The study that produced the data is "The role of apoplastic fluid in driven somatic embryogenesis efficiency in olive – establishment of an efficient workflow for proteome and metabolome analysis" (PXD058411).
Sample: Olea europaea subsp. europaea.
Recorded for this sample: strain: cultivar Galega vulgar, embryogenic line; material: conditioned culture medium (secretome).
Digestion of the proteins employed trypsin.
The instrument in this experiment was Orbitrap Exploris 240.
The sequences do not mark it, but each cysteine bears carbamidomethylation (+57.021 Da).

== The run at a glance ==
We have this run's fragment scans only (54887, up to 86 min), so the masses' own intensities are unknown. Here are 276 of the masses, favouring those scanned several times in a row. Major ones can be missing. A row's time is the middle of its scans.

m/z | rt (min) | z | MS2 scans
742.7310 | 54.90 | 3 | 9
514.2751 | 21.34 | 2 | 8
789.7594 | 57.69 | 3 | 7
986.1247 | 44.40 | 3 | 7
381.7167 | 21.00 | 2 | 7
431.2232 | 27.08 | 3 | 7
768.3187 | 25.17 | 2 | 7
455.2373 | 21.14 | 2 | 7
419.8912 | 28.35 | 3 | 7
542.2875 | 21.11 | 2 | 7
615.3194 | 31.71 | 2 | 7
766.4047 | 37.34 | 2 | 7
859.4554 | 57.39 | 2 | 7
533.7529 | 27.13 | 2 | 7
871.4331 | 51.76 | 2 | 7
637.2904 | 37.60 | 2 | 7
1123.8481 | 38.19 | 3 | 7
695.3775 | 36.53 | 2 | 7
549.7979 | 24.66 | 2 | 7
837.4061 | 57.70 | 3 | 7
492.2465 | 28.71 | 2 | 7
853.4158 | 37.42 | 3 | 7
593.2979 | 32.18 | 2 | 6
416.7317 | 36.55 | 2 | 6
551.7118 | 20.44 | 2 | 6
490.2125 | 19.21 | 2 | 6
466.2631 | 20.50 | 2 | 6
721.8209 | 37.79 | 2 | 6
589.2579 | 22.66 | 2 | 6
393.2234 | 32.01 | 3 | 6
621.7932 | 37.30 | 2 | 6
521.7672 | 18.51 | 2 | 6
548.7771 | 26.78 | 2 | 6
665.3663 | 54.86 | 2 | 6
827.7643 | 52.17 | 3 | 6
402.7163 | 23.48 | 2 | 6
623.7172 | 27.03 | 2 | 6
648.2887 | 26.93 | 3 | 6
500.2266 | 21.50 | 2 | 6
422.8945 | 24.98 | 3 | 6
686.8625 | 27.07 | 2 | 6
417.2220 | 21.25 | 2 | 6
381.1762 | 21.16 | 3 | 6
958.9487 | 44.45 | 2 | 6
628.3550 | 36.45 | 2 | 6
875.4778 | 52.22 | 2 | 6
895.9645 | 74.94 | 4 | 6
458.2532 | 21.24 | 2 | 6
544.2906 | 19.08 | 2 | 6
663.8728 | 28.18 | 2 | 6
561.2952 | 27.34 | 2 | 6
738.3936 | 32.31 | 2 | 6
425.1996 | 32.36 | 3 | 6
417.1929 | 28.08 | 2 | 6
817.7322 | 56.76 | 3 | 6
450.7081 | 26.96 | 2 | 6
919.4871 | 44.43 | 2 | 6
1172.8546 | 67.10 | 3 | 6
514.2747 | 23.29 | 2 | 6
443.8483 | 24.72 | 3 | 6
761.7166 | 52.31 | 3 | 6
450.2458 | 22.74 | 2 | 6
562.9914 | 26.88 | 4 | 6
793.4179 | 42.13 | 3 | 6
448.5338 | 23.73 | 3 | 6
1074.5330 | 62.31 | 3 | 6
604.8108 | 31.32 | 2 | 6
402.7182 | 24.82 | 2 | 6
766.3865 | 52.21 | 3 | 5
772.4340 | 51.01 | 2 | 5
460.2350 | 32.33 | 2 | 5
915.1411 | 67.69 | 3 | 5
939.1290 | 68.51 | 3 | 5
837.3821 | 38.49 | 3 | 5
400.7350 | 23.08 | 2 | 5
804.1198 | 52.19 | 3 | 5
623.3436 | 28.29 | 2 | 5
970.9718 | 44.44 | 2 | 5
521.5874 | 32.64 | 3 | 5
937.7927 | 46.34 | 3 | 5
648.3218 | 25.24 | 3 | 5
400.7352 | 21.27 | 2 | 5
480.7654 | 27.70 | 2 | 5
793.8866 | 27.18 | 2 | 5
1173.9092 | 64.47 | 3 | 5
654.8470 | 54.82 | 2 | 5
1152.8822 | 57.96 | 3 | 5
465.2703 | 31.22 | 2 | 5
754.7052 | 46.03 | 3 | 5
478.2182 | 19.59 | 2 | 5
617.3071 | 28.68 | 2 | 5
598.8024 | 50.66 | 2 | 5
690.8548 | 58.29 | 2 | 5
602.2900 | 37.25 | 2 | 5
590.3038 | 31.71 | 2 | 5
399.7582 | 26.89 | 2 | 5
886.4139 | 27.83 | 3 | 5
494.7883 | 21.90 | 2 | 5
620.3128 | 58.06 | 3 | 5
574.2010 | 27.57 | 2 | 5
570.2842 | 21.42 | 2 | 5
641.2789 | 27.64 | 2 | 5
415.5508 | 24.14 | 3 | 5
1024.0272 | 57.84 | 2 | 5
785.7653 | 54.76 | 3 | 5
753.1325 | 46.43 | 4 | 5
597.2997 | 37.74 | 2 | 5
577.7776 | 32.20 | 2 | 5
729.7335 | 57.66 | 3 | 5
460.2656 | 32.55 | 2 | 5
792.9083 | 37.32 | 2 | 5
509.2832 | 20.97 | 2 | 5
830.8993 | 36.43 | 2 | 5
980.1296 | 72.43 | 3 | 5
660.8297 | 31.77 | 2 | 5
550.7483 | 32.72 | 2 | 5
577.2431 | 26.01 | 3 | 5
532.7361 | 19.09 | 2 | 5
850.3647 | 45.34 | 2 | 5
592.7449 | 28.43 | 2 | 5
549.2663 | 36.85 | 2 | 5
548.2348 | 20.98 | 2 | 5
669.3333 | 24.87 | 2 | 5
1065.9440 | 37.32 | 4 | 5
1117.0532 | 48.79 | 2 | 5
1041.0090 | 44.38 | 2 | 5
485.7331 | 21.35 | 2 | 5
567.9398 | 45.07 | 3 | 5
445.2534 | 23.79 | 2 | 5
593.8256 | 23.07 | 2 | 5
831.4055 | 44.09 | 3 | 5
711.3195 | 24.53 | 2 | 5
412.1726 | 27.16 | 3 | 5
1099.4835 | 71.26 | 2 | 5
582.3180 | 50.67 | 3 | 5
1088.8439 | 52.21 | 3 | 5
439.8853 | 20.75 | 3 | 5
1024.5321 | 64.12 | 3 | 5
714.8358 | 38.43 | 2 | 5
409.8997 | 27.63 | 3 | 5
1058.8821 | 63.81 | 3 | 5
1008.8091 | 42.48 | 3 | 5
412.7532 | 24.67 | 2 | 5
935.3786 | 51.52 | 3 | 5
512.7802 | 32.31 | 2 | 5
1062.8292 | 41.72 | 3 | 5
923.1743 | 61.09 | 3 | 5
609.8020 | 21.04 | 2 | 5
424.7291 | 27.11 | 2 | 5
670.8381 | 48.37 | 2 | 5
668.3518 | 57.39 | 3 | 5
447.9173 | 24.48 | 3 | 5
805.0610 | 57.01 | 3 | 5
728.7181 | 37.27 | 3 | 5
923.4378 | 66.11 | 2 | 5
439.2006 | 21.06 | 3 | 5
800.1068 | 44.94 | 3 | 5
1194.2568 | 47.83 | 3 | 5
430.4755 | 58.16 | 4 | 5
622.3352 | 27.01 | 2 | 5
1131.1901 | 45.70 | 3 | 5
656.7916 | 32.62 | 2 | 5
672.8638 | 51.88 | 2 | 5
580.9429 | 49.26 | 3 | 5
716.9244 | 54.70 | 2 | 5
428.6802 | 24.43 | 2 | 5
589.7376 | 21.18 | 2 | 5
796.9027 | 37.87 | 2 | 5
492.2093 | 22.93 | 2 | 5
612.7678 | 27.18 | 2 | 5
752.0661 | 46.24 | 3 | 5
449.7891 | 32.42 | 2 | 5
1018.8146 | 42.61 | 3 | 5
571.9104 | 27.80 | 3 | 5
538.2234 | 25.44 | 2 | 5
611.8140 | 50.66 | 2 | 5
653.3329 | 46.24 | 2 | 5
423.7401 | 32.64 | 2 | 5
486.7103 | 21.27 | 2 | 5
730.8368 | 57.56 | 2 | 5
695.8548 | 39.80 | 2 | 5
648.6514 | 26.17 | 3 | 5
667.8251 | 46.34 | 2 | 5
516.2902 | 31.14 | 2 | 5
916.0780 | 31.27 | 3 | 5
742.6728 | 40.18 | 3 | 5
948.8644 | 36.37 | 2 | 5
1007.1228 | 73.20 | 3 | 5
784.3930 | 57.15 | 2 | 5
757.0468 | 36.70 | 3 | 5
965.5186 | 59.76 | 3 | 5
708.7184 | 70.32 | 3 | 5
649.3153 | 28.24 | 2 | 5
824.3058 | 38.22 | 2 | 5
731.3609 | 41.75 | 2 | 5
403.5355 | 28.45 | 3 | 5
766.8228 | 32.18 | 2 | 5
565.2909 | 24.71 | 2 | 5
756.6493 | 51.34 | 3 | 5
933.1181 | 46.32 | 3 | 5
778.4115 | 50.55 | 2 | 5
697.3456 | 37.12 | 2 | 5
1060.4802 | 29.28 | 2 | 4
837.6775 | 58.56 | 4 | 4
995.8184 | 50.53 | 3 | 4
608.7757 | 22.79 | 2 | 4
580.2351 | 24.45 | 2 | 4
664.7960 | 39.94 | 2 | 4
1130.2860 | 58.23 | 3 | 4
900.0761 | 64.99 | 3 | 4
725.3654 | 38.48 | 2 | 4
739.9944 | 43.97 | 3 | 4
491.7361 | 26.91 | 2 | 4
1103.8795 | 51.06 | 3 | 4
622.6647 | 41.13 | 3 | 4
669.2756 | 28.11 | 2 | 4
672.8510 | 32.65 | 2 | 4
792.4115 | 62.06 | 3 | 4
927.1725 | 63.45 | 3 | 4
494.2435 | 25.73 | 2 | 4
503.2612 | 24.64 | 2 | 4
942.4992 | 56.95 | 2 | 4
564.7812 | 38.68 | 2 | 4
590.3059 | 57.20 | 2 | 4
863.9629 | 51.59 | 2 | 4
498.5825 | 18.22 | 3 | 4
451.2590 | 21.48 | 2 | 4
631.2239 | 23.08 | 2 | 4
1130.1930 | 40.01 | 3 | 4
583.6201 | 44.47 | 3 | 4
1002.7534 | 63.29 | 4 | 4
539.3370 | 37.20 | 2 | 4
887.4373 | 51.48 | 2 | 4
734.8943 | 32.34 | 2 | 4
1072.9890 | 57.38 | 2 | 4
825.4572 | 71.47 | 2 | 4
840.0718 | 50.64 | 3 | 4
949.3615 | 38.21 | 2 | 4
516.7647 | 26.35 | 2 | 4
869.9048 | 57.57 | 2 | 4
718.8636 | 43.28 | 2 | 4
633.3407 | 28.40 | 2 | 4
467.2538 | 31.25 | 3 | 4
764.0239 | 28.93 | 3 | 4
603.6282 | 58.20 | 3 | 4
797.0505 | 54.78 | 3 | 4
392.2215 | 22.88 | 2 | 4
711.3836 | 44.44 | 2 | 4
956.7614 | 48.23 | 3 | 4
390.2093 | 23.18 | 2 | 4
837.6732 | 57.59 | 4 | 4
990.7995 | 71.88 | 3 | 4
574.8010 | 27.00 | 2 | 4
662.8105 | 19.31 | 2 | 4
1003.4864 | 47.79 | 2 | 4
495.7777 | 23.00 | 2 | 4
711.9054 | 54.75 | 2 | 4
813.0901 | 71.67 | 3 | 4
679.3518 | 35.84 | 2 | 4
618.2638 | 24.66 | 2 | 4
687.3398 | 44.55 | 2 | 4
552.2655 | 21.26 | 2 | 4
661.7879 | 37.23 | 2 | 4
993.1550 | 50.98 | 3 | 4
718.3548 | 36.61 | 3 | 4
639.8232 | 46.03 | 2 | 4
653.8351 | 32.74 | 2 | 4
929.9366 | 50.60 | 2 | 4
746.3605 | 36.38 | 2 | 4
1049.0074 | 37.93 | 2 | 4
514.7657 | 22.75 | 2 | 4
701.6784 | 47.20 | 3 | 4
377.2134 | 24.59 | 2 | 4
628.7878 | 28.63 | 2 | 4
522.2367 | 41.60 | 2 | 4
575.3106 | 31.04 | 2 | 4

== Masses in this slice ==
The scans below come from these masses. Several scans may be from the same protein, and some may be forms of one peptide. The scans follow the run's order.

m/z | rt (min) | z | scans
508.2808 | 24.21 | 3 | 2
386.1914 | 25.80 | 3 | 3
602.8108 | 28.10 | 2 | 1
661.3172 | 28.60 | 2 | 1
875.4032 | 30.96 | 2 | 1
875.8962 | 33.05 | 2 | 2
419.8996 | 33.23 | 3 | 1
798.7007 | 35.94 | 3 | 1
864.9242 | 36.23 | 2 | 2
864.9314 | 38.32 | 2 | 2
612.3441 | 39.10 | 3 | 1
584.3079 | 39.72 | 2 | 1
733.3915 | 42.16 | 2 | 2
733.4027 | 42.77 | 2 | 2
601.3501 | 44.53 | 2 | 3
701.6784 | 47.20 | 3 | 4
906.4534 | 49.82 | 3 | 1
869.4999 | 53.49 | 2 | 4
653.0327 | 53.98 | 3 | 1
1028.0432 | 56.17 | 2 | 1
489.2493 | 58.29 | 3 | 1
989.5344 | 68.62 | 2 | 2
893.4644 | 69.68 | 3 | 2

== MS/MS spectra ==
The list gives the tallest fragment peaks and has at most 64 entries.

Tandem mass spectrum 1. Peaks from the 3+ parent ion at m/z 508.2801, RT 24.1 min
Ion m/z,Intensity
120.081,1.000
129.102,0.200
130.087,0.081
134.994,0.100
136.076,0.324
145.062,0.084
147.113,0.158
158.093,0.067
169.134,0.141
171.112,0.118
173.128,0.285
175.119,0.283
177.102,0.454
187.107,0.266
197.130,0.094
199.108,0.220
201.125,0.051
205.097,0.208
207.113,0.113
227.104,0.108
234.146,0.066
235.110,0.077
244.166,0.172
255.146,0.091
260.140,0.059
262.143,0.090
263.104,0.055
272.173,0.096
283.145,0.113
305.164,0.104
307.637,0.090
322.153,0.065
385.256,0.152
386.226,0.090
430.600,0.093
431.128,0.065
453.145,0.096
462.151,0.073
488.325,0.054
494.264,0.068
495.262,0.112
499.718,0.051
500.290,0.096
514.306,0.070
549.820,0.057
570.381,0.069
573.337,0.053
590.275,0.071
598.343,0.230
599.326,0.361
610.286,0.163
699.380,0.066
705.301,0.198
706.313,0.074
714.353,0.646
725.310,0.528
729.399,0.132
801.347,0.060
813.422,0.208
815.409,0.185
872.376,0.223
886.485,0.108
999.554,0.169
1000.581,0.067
Possible sequences:
* TPEPVLDNSGKPLR (prob. 0.98)
From: Kunitz trypsin inhibitor 2-like (OLEA9_A095847, A0A8S0PCW4)
Interpreted peaks: 158.093 y1-NH3, 171.112 a2, 175.119 y1, 199.108 b2, 385.256 y3, 386.226 y7^2+, 500.290 y9^2+, 549.820 y10^2+, 570.381 y5, 598.343 y11^2+, 886.485 y8, 999.554 y9

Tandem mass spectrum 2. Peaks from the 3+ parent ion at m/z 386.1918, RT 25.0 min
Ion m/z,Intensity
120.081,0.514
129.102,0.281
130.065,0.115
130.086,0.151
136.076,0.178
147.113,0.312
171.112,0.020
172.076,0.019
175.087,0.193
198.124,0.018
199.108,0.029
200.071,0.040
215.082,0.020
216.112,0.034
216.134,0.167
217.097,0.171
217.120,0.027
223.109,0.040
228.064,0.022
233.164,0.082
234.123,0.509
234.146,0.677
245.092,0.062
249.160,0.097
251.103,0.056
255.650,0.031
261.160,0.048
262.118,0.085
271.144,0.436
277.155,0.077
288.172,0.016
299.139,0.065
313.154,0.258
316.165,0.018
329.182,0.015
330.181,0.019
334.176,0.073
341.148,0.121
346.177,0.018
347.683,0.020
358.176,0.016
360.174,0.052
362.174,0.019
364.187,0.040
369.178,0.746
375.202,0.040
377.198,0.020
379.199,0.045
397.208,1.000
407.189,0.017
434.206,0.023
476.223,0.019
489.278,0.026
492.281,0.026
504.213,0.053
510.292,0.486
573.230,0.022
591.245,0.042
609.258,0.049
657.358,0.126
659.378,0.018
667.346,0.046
Possible sequences:
* IMATDDLYSK (prob. 0.98)
From: Pectinesterase (OLEA9_A096439, A0A8S0TMF4)
Interpreted peaks: 129.102 y1-H2O, 130.086 y1-NH3, 136.076 imm. Y, 147.113 y1, 199.108 y3^2+, 216.134 y2-H2O, 217.120 y2-NH3, 234.146 y2, 255.650 y4^2+, 288.172 a3, 316.165 b3, 346.177 int LYS-H2O, 364.187 int LYS, 379.199 y3-H2O, 397.208 y3, 492.281 y4-H2O, 510.292 y4

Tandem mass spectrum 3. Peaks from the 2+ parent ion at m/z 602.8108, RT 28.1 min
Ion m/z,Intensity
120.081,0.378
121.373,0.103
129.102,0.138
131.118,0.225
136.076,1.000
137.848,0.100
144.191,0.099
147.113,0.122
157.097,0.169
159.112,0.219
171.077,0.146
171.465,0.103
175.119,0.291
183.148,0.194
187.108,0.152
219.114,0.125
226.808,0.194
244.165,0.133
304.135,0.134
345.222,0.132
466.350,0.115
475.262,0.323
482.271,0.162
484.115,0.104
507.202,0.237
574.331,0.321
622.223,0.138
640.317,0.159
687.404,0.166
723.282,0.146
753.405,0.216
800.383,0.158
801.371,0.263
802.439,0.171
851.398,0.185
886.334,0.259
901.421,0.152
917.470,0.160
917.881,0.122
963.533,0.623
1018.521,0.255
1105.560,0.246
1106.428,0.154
Possible sequences:
* VSTDDLVSVNR (prob. 0.99)
From: Vesicle-fusing ATPase (OLEA9_A049065, A0A8S0URA1)
Interpreted peaks: 159.112 a2, 175.119 y1, 187.108 b2, 475.262 y4, 574.331 y5, 687.404 y6, 802.439 y7, 917.470 y8, 1018.521 y9, 1105.560 y10

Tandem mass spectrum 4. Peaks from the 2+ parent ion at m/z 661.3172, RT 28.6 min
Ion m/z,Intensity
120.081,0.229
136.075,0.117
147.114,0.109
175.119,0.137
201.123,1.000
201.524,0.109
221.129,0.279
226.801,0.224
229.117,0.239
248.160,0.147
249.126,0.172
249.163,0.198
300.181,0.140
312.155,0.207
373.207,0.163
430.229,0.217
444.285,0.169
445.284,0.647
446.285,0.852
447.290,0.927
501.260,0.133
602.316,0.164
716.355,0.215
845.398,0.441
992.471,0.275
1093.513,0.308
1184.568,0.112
Possible sequences:
* DITFENTAGPEK (prob. 0.99)
From: Pectinesterase (OLEA9_A096439, A0A8S0TMF4)
Interpreted peaks: 120.081 imm. F, 147.114 y1, 201.123 a2, 229.117 b2, 312.155 b3-H2O, 373.207 y3, 430.229 y4, 501.260 y5, 602.316 y6, 716.355 y7, 845.398 y8, 992.471 y9, 1093.513 y10

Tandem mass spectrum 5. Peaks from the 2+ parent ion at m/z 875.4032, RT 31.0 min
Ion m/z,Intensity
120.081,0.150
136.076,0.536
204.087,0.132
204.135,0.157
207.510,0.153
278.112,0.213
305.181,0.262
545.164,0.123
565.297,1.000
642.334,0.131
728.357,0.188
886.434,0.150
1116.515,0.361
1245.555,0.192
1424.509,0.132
Possible sequences:
* YNGGLETEASYPYTGK (prob. 0.99)
From: Cysteine ase 3-like (OLEA9_A053903, A0A8S0PHM1)
Interpreted peaks: 136.076 imm. Y, 204.135 y2, 278.112 b2, 305.181 y3, 565.297 y5, 728.357 y6, 886.434 y8, 1116.515 y10, 1245.555 y11

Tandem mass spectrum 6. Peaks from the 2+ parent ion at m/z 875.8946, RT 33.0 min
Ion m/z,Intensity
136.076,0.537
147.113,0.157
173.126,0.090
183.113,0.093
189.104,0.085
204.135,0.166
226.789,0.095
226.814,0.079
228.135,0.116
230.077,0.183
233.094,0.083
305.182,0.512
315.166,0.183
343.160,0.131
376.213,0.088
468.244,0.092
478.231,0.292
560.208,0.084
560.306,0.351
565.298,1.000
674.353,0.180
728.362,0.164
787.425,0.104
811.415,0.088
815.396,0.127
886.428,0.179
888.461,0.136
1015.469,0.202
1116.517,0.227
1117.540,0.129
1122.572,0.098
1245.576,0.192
Compared with scan 5, this peptide measures about 0.98 Da heavier. Shared peaks include that scan's y2, y3, y5, y6, y8, y10 and y11.
Possible sequences:
* YN(deam)GGLETEASYPYTGK (prob. 0.90)
From: Cysteine ase 3-like (OLEA9_A053903, A0A8S0PHM1)
Interpreted peaks: 136.076 imm. Y, 147.113 y1, 204.135 y2, 228.135 int GGL, 230.077 int N(deam)GG, 305.182 y3, 343.160 int N(deam)GGL, 468.244 y4, 565.298 y5, 728.362 y6, 815.396 y7, 886.428 y8, 1015.469 y9, 1116.517 y10, 1245.576 y11

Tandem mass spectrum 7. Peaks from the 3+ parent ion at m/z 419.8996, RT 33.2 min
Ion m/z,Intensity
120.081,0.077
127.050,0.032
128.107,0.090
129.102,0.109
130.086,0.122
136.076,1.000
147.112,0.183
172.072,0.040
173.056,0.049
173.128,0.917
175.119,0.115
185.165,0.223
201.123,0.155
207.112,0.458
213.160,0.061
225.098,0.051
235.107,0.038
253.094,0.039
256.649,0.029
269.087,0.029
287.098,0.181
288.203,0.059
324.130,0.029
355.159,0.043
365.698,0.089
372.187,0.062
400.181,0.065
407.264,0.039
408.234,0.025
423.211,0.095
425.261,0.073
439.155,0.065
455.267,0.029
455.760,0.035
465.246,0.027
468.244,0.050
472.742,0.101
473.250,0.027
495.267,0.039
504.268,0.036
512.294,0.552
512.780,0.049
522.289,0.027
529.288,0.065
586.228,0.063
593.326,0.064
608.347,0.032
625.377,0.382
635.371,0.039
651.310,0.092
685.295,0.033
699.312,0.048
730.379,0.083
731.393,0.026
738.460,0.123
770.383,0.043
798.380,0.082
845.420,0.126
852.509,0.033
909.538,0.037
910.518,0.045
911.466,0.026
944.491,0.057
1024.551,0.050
Possible sequences:
* TVLVDHADFLK (prob. 0.99)
From: Lactoylglutathione lyase (OLEA9_A017015, A0A8S0QBM2)
Interpreted peaks: 120.081 imm. F, 129.102 y1-H2O, 130.086 y1-NH3, 147.112 y1, 173.128 a2, 201.123 b2, 324.130 int DHA, 365.698 y6^2+, 407.264 y3, 423.211 y7^2+, 439.155 int DHAD, 465.246 int LVDH, 472.742 y8^2+, 522.289 y4, 529.288 y9^2+, 593.326 y5, 730.379 y6, 845.420 y7, 944.491 y8

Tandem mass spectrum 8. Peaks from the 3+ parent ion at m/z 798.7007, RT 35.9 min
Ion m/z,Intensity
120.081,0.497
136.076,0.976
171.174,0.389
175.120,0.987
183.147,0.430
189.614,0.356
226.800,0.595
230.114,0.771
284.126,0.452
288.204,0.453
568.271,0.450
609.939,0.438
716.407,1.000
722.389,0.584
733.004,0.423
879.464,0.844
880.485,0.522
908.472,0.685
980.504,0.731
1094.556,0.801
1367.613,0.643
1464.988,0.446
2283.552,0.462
Possible sequences:
* GDSNEPDATLDNANTYNSNLIR (prob. 0.90)
From: glucan endo-1,3-beta-D-glucosidase (OLEA9_A090031, A0A8S0V2W1)
Interpreted peaks: 136.076 imm. Y, 175.120 y1, 284.126 int PDA, 288.204 y2, 716.407 y6, 879.464 y7, 980.504 y8, 1094.556 y9

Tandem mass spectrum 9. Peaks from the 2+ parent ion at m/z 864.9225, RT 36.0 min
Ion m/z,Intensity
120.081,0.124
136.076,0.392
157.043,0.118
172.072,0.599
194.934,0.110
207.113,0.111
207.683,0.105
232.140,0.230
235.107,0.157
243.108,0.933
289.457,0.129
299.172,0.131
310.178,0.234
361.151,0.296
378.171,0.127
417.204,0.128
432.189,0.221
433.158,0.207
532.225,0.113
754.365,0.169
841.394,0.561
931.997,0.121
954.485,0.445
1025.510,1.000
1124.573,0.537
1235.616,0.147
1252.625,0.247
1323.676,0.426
Possible sequences:
* GNAYAQVAISTEDVYK (prob. 0.99)
From: Lactoylglutathione lyase (OLEA9_A017015, A0A8S0QBM2)
Interpreted peaks: 136.076 imm. Y, 172.072 b2, 207.113 int AY-CO, 235.107 int AY, 243.108 b3, 299.172 int AQV, 310.178 y2, 433.158 int STED, 754.365 y6, 841.394 y7, 954.485 y8, 1025.510 y9, 1124.573 y10, 1235.616 y11-NH3, 1252.625 y11, 1323.676 y12

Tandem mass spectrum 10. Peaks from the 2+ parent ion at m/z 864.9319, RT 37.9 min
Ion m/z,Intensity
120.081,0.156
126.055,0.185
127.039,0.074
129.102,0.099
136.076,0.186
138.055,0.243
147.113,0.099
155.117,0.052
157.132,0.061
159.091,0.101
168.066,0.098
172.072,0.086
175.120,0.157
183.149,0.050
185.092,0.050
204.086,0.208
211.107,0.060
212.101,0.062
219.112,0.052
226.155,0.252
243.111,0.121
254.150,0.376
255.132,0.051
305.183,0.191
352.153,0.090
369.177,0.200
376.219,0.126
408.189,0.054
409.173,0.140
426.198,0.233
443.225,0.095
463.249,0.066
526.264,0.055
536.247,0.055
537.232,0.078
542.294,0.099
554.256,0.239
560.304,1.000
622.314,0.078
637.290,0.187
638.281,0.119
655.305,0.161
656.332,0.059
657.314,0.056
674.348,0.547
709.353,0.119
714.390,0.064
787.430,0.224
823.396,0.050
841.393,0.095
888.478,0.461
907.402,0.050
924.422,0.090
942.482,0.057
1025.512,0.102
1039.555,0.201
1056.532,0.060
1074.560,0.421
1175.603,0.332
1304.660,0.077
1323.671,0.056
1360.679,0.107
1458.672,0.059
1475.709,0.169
The same precursor as scan 9, but 2 min later. Recurring here: scan 9's b2, b3, y7, y9 and y12.
Possible sequences:
* GNAYAQVAISTEDVYK (prob. 0.90)
From: Lactoylglutathione lyase (OLEA9_A017015, A0A8S0QBM2)
Interpreted peaks: 129.102 y1-H2O, 136.076 imm. Y, 147.113 y1, 172.072 b2, 243.111 b3, 841.393 y7, 1025.512 y9, 1323.671 y12

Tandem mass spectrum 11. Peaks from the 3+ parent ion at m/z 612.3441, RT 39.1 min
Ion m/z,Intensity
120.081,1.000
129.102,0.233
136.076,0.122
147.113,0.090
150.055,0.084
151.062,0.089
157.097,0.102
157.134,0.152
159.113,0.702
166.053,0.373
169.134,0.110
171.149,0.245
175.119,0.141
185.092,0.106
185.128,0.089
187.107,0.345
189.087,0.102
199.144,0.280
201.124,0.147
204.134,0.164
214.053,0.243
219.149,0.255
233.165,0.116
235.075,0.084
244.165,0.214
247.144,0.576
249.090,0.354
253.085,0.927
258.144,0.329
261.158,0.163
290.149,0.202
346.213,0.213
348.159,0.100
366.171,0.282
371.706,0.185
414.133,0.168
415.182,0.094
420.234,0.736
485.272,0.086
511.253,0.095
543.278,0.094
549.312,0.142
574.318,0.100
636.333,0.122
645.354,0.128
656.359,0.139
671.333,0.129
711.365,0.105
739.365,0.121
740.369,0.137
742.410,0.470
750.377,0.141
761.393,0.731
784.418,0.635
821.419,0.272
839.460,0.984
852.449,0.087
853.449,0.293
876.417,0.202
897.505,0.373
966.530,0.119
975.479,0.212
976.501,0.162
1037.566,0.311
Possible sequences:
* AGLKDEGLIVPPALGAEGK (prob. 0.99)
From: Desiccation-related protein PCC13-62 (OLEA9_A063786, A0A8S0QVT6)
Interpreted peaks: 129.102 y1-H2O, 147.113 y1, 187.107 y2-NH3, 204.134 y2, 371.706 y8^2+, 415.182 int DEGL, 420.234 y9^2+, 485.272 b5, 574.318 y6, 645.354 y7, 671.333 b7, 742.410 y8, 784.418 b8, 839.460 y9, 897.505 b9

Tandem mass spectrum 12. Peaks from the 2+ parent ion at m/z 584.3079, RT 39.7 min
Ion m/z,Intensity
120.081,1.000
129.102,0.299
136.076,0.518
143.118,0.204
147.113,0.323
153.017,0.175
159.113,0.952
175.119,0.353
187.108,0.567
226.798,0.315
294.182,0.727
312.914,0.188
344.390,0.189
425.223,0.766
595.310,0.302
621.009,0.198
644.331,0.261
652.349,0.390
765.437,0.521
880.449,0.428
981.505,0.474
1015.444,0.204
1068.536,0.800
Possible sequences:
* VSTDLNIMFK (prob. 0.99)
From: Kunitz trypsin inhibitor 2-like (OLEA9_A095847, A0A8S0PCW4)
Interpreted peaks: 120.081 imm. F, 129.102 y1-H2O, 147.113 y1, 159.113 a2, 187.108 b2, 294.182 y2, 425.223 y3, 652.349 y5, 765.437 y6, 880.449 y7, 981.505 y8, 1068.536 y9

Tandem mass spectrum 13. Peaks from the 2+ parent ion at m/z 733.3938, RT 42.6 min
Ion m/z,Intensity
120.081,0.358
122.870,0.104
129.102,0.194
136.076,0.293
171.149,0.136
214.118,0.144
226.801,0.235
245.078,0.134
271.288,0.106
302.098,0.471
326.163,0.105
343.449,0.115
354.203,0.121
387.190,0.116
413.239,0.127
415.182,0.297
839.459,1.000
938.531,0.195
Against scan 11, the neutral mass is about 369.24 Da lighter. Recurring here: that scan's y9. Shifted by that mass: scan 11's b7 to 302.098 (b3 here), b8 to 415.182 (b4 here).
Possible sequences:
* DEGLIVPPALGAEGK (prob. 0.90)
From: Desiccation-related protein PCC13-62 (OLEA9_A063786, A0A8S0QVT6)
Interpreted peaks: 129.102 y1-H2O, 245.078 b2, 302.098 b3, 387.190 y4-NH3, 413.239 int EGLI, 415.182 b4, 839.459 y9, 938.531 y10

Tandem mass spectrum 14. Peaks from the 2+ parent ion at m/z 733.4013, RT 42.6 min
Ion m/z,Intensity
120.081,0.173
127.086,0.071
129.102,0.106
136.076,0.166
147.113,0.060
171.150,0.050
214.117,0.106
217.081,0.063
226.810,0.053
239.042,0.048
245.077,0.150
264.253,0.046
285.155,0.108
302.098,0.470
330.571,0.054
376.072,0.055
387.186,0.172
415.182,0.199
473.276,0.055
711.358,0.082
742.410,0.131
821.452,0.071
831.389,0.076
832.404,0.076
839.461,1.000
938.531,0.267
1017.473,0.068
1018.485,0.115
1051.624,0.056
Same precursor as scan 13 and at about the same time. Shared peaks include scan 13's b2, b3, b4, y9 and y10.
Possible sequences:
* DEGLIVPPALGAEGK (prob. 0.99)
From: Desiccation-related protein PCC13-62 (OLEA9_A063786, A0A8S0QVT6)
Interpreted peaks: 129.102 y1-H2O, 147.113 y1, 217.081 a2, 245.077 b2, 302.098 b3, 387.186 y4-NH3, 415.182 b4, 742.410 y8, 821.452 b8, 839.461 y9, 938.531 y10, 1051.624 y11

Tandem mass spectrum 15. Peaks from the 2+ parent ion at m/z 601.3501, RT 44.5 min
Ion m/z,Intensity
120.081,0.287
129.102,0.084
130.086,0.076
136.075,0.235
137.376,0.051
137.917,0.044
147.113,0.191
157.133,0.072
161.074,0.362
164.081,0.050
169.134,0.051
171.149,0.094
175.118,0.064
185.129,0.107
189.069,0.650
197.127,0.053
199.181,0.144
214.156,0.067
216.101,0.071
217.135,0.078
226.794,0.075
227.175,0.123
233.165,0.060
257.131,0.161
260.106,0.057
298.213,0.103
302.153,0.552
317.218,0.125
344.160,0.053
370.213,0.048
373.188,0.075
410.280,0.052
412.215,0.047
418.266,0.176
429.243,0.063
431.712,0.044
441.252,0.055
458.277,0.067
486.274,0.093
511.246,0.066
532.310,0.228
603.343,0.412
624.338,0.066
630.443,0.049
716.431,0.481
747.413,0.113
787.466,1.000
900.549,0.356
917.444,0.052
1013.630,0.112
Possible sequences:
* GMLLALANTGIK (prob. 0.99)
From: glucan endo-1,3-beta-D-glucosidase (OLEA9_A090031, A0A8S0V2W1)
Interpreted peaks: 129.102 y1-H2O, 130.086 y1-NH3, 147.113 y1, 157.133 int LA-CO, 161.074 a2, 185.129 int LA, 189.069 b2, 199.181 int LL-CO, 227.175 int LL, 298.213 int LLA, 302.153 b3, 317.218 y3, 418.266 y4, 458.277 a5, 486.274 b5, 532.310 y5, 603.343 y6, 716.431 y7, 787.466 y8, 900.549 y9, 1013.630 y10

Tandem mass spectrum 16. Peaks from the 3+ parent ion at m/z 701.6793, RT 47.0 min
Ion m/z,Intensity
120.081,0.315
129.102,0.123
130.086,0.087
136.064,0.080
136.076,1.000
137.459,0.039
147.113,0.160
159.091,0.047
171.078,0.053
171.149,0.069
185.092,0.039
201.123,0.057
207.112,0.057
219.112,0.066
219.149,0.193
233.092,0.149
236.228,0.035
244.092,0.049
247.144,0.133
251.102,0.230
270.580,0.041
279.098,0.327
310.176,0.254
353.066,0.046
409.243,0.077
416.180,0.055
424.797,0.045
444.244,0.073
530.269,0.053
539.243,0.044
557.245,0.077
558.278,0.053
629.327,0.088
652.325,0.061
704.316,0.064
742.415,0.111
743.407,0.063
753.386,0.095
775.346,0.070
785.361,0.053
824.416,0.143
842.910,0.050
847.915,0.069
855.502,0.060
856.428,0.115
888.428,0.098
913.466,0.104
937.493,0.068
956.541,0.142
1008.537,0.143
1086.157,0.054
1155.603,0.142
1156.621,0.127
Possible sequences:
* YDIGTGFGHFAIATQDVYK (prob. 0.99)
From: Lactoylglutathione lyase (OLEA9_A017015, A0A8S0QBM2)
Interpreted peaks: 120.081 imm. F, 129.102 y1-H2O, 130.086 y1-NH3, 136.076 imm. Y, 147.113 y1, 219.112 int FA, 244.092 int QD, 251.102 a2, 279.098 b2, 310.176 y2, 409.243 y3, 416.180 int ATQD, 539.243 b10-H2O^2+, 652.325 y5, 753.386 y6, 824.416 y7, 847.915 y16-NH3^2+, 856.428 y16^2+, 888.428 b17-H2O^2+, 937.493 y8, 1008.537 y9, 1155.603 y10

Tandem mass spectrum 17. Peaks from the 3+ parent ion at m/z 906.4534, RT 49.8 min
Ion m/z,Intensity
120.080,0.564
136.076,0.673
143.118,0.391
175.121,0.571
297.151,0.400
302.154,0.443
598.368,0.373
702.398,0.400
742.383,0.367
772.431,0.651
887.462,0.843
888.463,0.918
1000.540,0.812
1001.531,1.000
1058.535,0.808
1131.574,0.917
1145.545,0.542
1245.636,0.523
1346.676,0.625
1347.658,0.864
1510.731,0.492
Possible sequences: no confident match

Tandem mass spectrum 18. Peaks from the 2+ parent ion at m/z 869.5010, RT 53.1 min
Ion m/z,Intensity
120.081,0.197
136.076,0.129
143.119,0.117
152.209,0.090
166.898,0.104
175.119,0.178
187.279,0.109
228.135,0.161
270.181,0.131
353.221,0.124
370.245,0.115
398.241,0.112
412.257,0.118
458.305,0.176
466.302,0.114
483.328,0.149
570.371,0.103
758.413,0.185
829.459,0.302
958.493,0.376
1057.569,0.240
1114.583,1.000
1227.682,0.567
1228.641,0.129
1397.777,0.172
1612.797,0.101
Possible sequences:
* GLVAGLLGVEAGQDAVIR (prob. 0.99)
From: Desiccation-related protein PCC13-62 (OLEA9_A063786, A0A8S0QVT6)
Interpreted peaks: 143.119 a2, 175.119 y1, 228.135 int VAG, 270.181 b3, 370.245 y3-NH3, 398.241 b5, 458.305 y4, 758.413 y7, 829.459 y8, 958.493 y9, 1057.569 y10, 1114.583 y11, 1227.682 y12, 1397.777 y14

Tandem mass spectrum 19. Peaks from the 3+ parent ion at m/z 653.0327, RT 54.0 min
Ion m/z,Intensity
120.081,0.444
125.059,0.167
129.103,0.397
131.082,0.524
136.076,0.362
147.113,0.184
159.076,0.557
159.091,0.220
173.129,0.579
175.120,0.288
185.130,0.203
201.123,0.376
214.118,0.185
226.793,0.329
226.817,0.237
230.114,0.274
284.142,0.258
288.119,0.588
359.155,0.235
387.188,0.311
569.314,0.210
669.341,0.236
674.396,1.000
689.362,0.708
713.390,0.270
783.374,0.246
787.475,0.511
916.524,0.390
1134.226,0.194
Possible sequences:
* SAEVVNLVTQELGGK(carb)ITR (prob. 0.40)
* other (prob. 0.60)
From: Lactoylglutathione lyase (OLEA9_A017015, A0A8S0QBM2), if the peptide is right
Interpreted peaks: 131.082 a2, 159.076 b2, 173.129 int VT-CO, 175.120 y1, 201.123 int VT, 214.118 int VN, 230.114 int TQ, 288.119 b3, 359.155 int TQE, 387.188 b4, 674.396 y6, 713.390 b7, 787.475 y7, 916.524 y8

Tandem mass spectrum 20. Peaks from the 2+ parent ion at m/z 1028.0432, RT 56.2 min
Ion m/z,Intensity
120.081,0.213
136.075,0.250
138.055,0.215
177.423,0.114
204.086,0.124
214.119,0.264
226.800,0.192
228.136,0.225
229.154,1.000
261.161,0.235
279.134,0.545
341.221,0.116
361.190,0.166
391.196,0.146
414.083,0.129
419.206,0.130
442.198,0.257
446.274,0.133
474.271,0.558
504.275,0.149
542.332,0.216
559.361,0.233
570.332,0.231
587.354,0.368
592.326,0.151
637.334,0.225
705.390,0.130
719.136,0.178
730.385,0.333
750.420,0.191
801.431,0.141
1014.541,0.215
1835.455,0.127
Possible sequences: unknown

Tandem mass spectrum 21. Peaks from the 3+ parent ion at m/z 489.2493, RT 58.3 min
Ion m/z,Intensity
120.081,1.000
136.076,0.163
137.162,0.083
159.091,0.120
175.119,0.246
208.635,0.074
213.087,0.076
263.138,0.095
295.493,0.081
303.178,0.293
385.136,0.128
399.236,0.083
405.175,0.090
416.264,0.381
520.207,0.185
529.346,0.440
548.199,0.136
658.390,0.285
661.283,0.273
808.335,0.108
Possible sequences:
* DPDGYLFELIQR (prob. 0.99)
From: Lactoylglutathione lyase (OLEA9_A017015, A0A8S0QBM2)
Interpreted peaks: 120.081 imm. F, 136.076 imm. Y, 175.119 y1, 208.635 y3^2+, 213.087 b2, 303.178 y2, 385.136 b4, 399.236 y3-NH3, 416.264 y3, 520.207 a5, 529.346 y4, 548.199 b5, 658.390 y5, 661.283 b6

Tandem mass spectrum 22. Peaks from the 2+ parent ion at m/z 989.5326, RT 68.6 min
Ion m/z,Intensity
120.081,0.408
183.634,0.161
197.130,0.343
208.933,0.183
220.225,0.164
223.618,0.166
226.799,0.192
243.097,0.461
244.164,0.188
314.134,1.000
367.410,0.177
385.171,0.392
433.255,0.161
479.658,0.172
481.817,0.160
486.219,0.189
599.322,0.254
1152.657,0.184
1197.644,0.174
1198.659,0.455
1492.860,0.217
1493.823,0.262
Possible sequences:
* (ac)-AEAATPVVPSVELLEWPK (prob. 0.90)
From: Lactoylglutathione lyase (OLEA9_A017015, A0A8S0QBM2)
Interpreted peaks: 197.130 int PV, 243.097 b2, 244.164 y2, 314.134 b3, 385.171 b4, 486.219 b5, 599.322 y10^2+, 1197.644 y10, 1492.860 y13

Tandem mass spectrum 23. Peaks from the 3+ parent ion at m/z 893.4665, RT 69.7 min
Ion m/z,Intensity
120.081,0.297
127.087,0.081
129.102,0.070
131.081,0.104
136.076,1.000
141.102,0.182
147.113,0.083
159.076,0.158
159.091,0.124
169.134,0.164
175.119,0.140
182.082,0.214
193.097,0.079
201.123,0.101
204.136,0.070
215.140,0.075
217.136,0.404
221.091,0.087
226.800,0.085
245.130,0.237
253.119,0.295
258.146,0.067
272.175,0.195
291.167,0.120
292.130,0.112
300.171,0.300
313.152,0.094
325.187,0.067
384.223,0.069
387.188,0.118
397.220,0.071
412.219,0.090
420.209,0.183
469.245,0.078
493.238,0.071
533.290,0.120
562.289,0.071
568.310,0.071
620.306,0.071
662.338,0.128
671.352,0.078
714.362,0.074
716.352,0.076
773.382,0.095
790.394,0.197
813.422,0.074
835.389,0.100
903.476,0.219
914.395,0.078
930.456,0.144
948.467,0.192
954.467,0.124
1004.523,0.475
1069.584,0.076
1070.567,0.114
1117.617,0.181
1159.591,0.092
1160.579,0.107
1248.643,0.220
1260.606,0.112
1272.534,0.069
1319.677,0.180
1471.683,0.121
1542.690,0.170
Possible sequences:
* SAIDPSYTLPTNVAMITLQELESGK (prob. 0.90)
From: Alpha-mannosidase At3g26720-like isoform X1 (OLEA9_A096737, A0A8S0S802)
Interpreted peaks: 129.102 y1-H2O, 131.081 a2, 136.076 imm. Y, 147.113 y1, 159.076 b2, 204.136 y2, 215.140 int TL, 217.136 int MI-CO, 245.130 int MI, 258.146 y5-H2O^2+, 291.167 y3, 313.152 int PTN, 387.188 b4, 412.219 int PTNV, 420.209 y4, 533.290 y5, 562.289 int PSYTL, 662.338 y6, 790.394 y7, 835.389 b8, 903.476 y8, 930.456 b9-H2O, 948.467 b9, 1004.523 y9, 1117.617 y10, 1248.643 y11, 1260.606 b12, 1319.677 y12

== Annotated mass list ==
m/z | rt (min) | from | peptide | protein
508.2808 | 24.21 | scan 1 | TPEPVLDNSGKPLR | Kunitz trypsin inhibitor 2-like (A0A8S0PCW4)
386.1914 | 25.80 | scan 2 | IMATDDLYSK | Pectinesterase (A0A8S0TMF4)
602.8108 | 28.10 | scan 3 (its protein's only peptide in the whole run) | VSTDDLVSVNR | Vesicle-fusing ATPase (A0A8S0URA1) (rests on one peptide)
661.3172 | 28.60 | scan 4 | DITFENTAGPEK | Pectinesterase (A0A8S0TMF4)
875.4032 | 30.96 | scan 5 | YNGGLETEASYPYTGK | Cysteine ase 3-like (A0A8S0PHM1)
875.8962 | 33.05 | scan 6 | YN(deam)GGLETEASYPYTGK | Cysteine ase 3-like (A0A8S0PHM1)
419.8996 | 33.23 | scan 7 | TVLVDHADFLK | Lactoylglutathione lyase (A0A8S0QBM2)
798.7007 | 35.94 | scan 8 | GDSNEPDATLDNANTYNSNLIR | glucan endo-1,3-beta-D-glucosidase (A0A8S0V2W1)
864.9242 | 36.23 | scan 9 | GNAYAQVAISTEDVYK | Lactoylglutathione lyase (A0A8S0QBM2)
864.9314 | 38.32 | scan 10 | GNAYAQVAISTEDVYK | Lactoylglutathione lyase (A0A8S0QBM2)
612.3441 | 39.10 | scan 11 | AGLKDEGLIVPPALGAEGK | Desiccation-related protein PCC13-62 (A0A8S0QVT6)
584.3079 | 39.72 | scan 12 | VSTDLNIMFK | Kunitz trypsin inhibitor 2-like (A0A8S0PCW4)
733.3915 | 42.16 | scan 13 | DEGLIVPPALGAEGK | Desiccation-related protein PCC13-62 (A0A8S0QVT6)
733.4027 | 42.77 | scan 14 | DEGLIVPPALGAEGK | Desiccation-related protein PCC13-62 (A0A8S0QVT6)
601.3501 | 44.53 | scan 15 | GMLLALANTGIK | glucan endo-1,3-beta-D-glucosidase (A0A8S0V2W1)
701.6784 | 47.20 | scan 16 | YDIGTGFGHFAIATQDVYK | Lactoylglutathione lyase (A0A8S0QBM2)
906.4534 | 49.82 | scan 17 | unassigned | -
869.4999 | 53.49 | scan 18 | GLVAGLLGVEAGQDAVIR | Desiccation-related protein PCC13-62 (A0A8S0QVT6)
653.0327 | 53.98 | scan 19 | SAEVVNLVTQELGGK(carb)ITR (only a guess) | Lactoylglutathione lyase (A0A8S0QBM2), if the peptide is right
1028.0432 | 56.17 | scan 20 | unassigned | -
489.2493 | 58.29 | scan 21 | DPDGYLFELIQR | Lactoylglutathione lyase (A0A8S0QBM2)
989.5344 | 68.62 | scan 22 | (ac)-AEAATPVVPSVELLEWPK | Lactoylglutathione lyase (A0A8S0QBM2)
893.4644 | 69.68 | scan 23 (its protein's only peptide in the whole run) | SAIDPSYTLPTNVAMITLQELESGK | Alpha-mannosidase At3g26720-like isoform X1 (A0A8S0S802) (rests on one peptide)

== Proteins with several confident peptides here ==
- Scans 1 and 12: 2 peptides of Kunitz trypsin inhibitor 2-like (OLEA9_A095847, A0A8S0PCW4). These scans cover residues 27-40 and 97-106 of its 212 residues.
- Scans 2 and 4: 2 peptides of Pectinesterase (OLEA9_A096439, A0A8S0TMF4). These scans cover residues 316-327 and 422-431 of its 534 residues.
- Scans 7, 9, 10, 16, 21 and 22: 5 peptides of Lactoylglutathione lyase (OLEA9_A017015, A0A8S0QBM2). These scans cover residues 2-19, 88-106, 137-148, 221-236 and 277-287 of its 293 residues. Scan 19 may belong here too.
- Scans 8 and 15: 2 peptides of glucan endo-1,3-beta-D-glucosidase (OLEA9_A090031, A0A8S0V2W1). These scans cover residues 60-71 and 270-291 of its 498 residues.
- Scans 11, 13, 14 and 18: 3 peptides of Desiccation-related protein PCC13-62 (OLEA9_A063786, A0A8S0QVT6). These scans cover residues 186-203 and 238-256 of its 309 residues.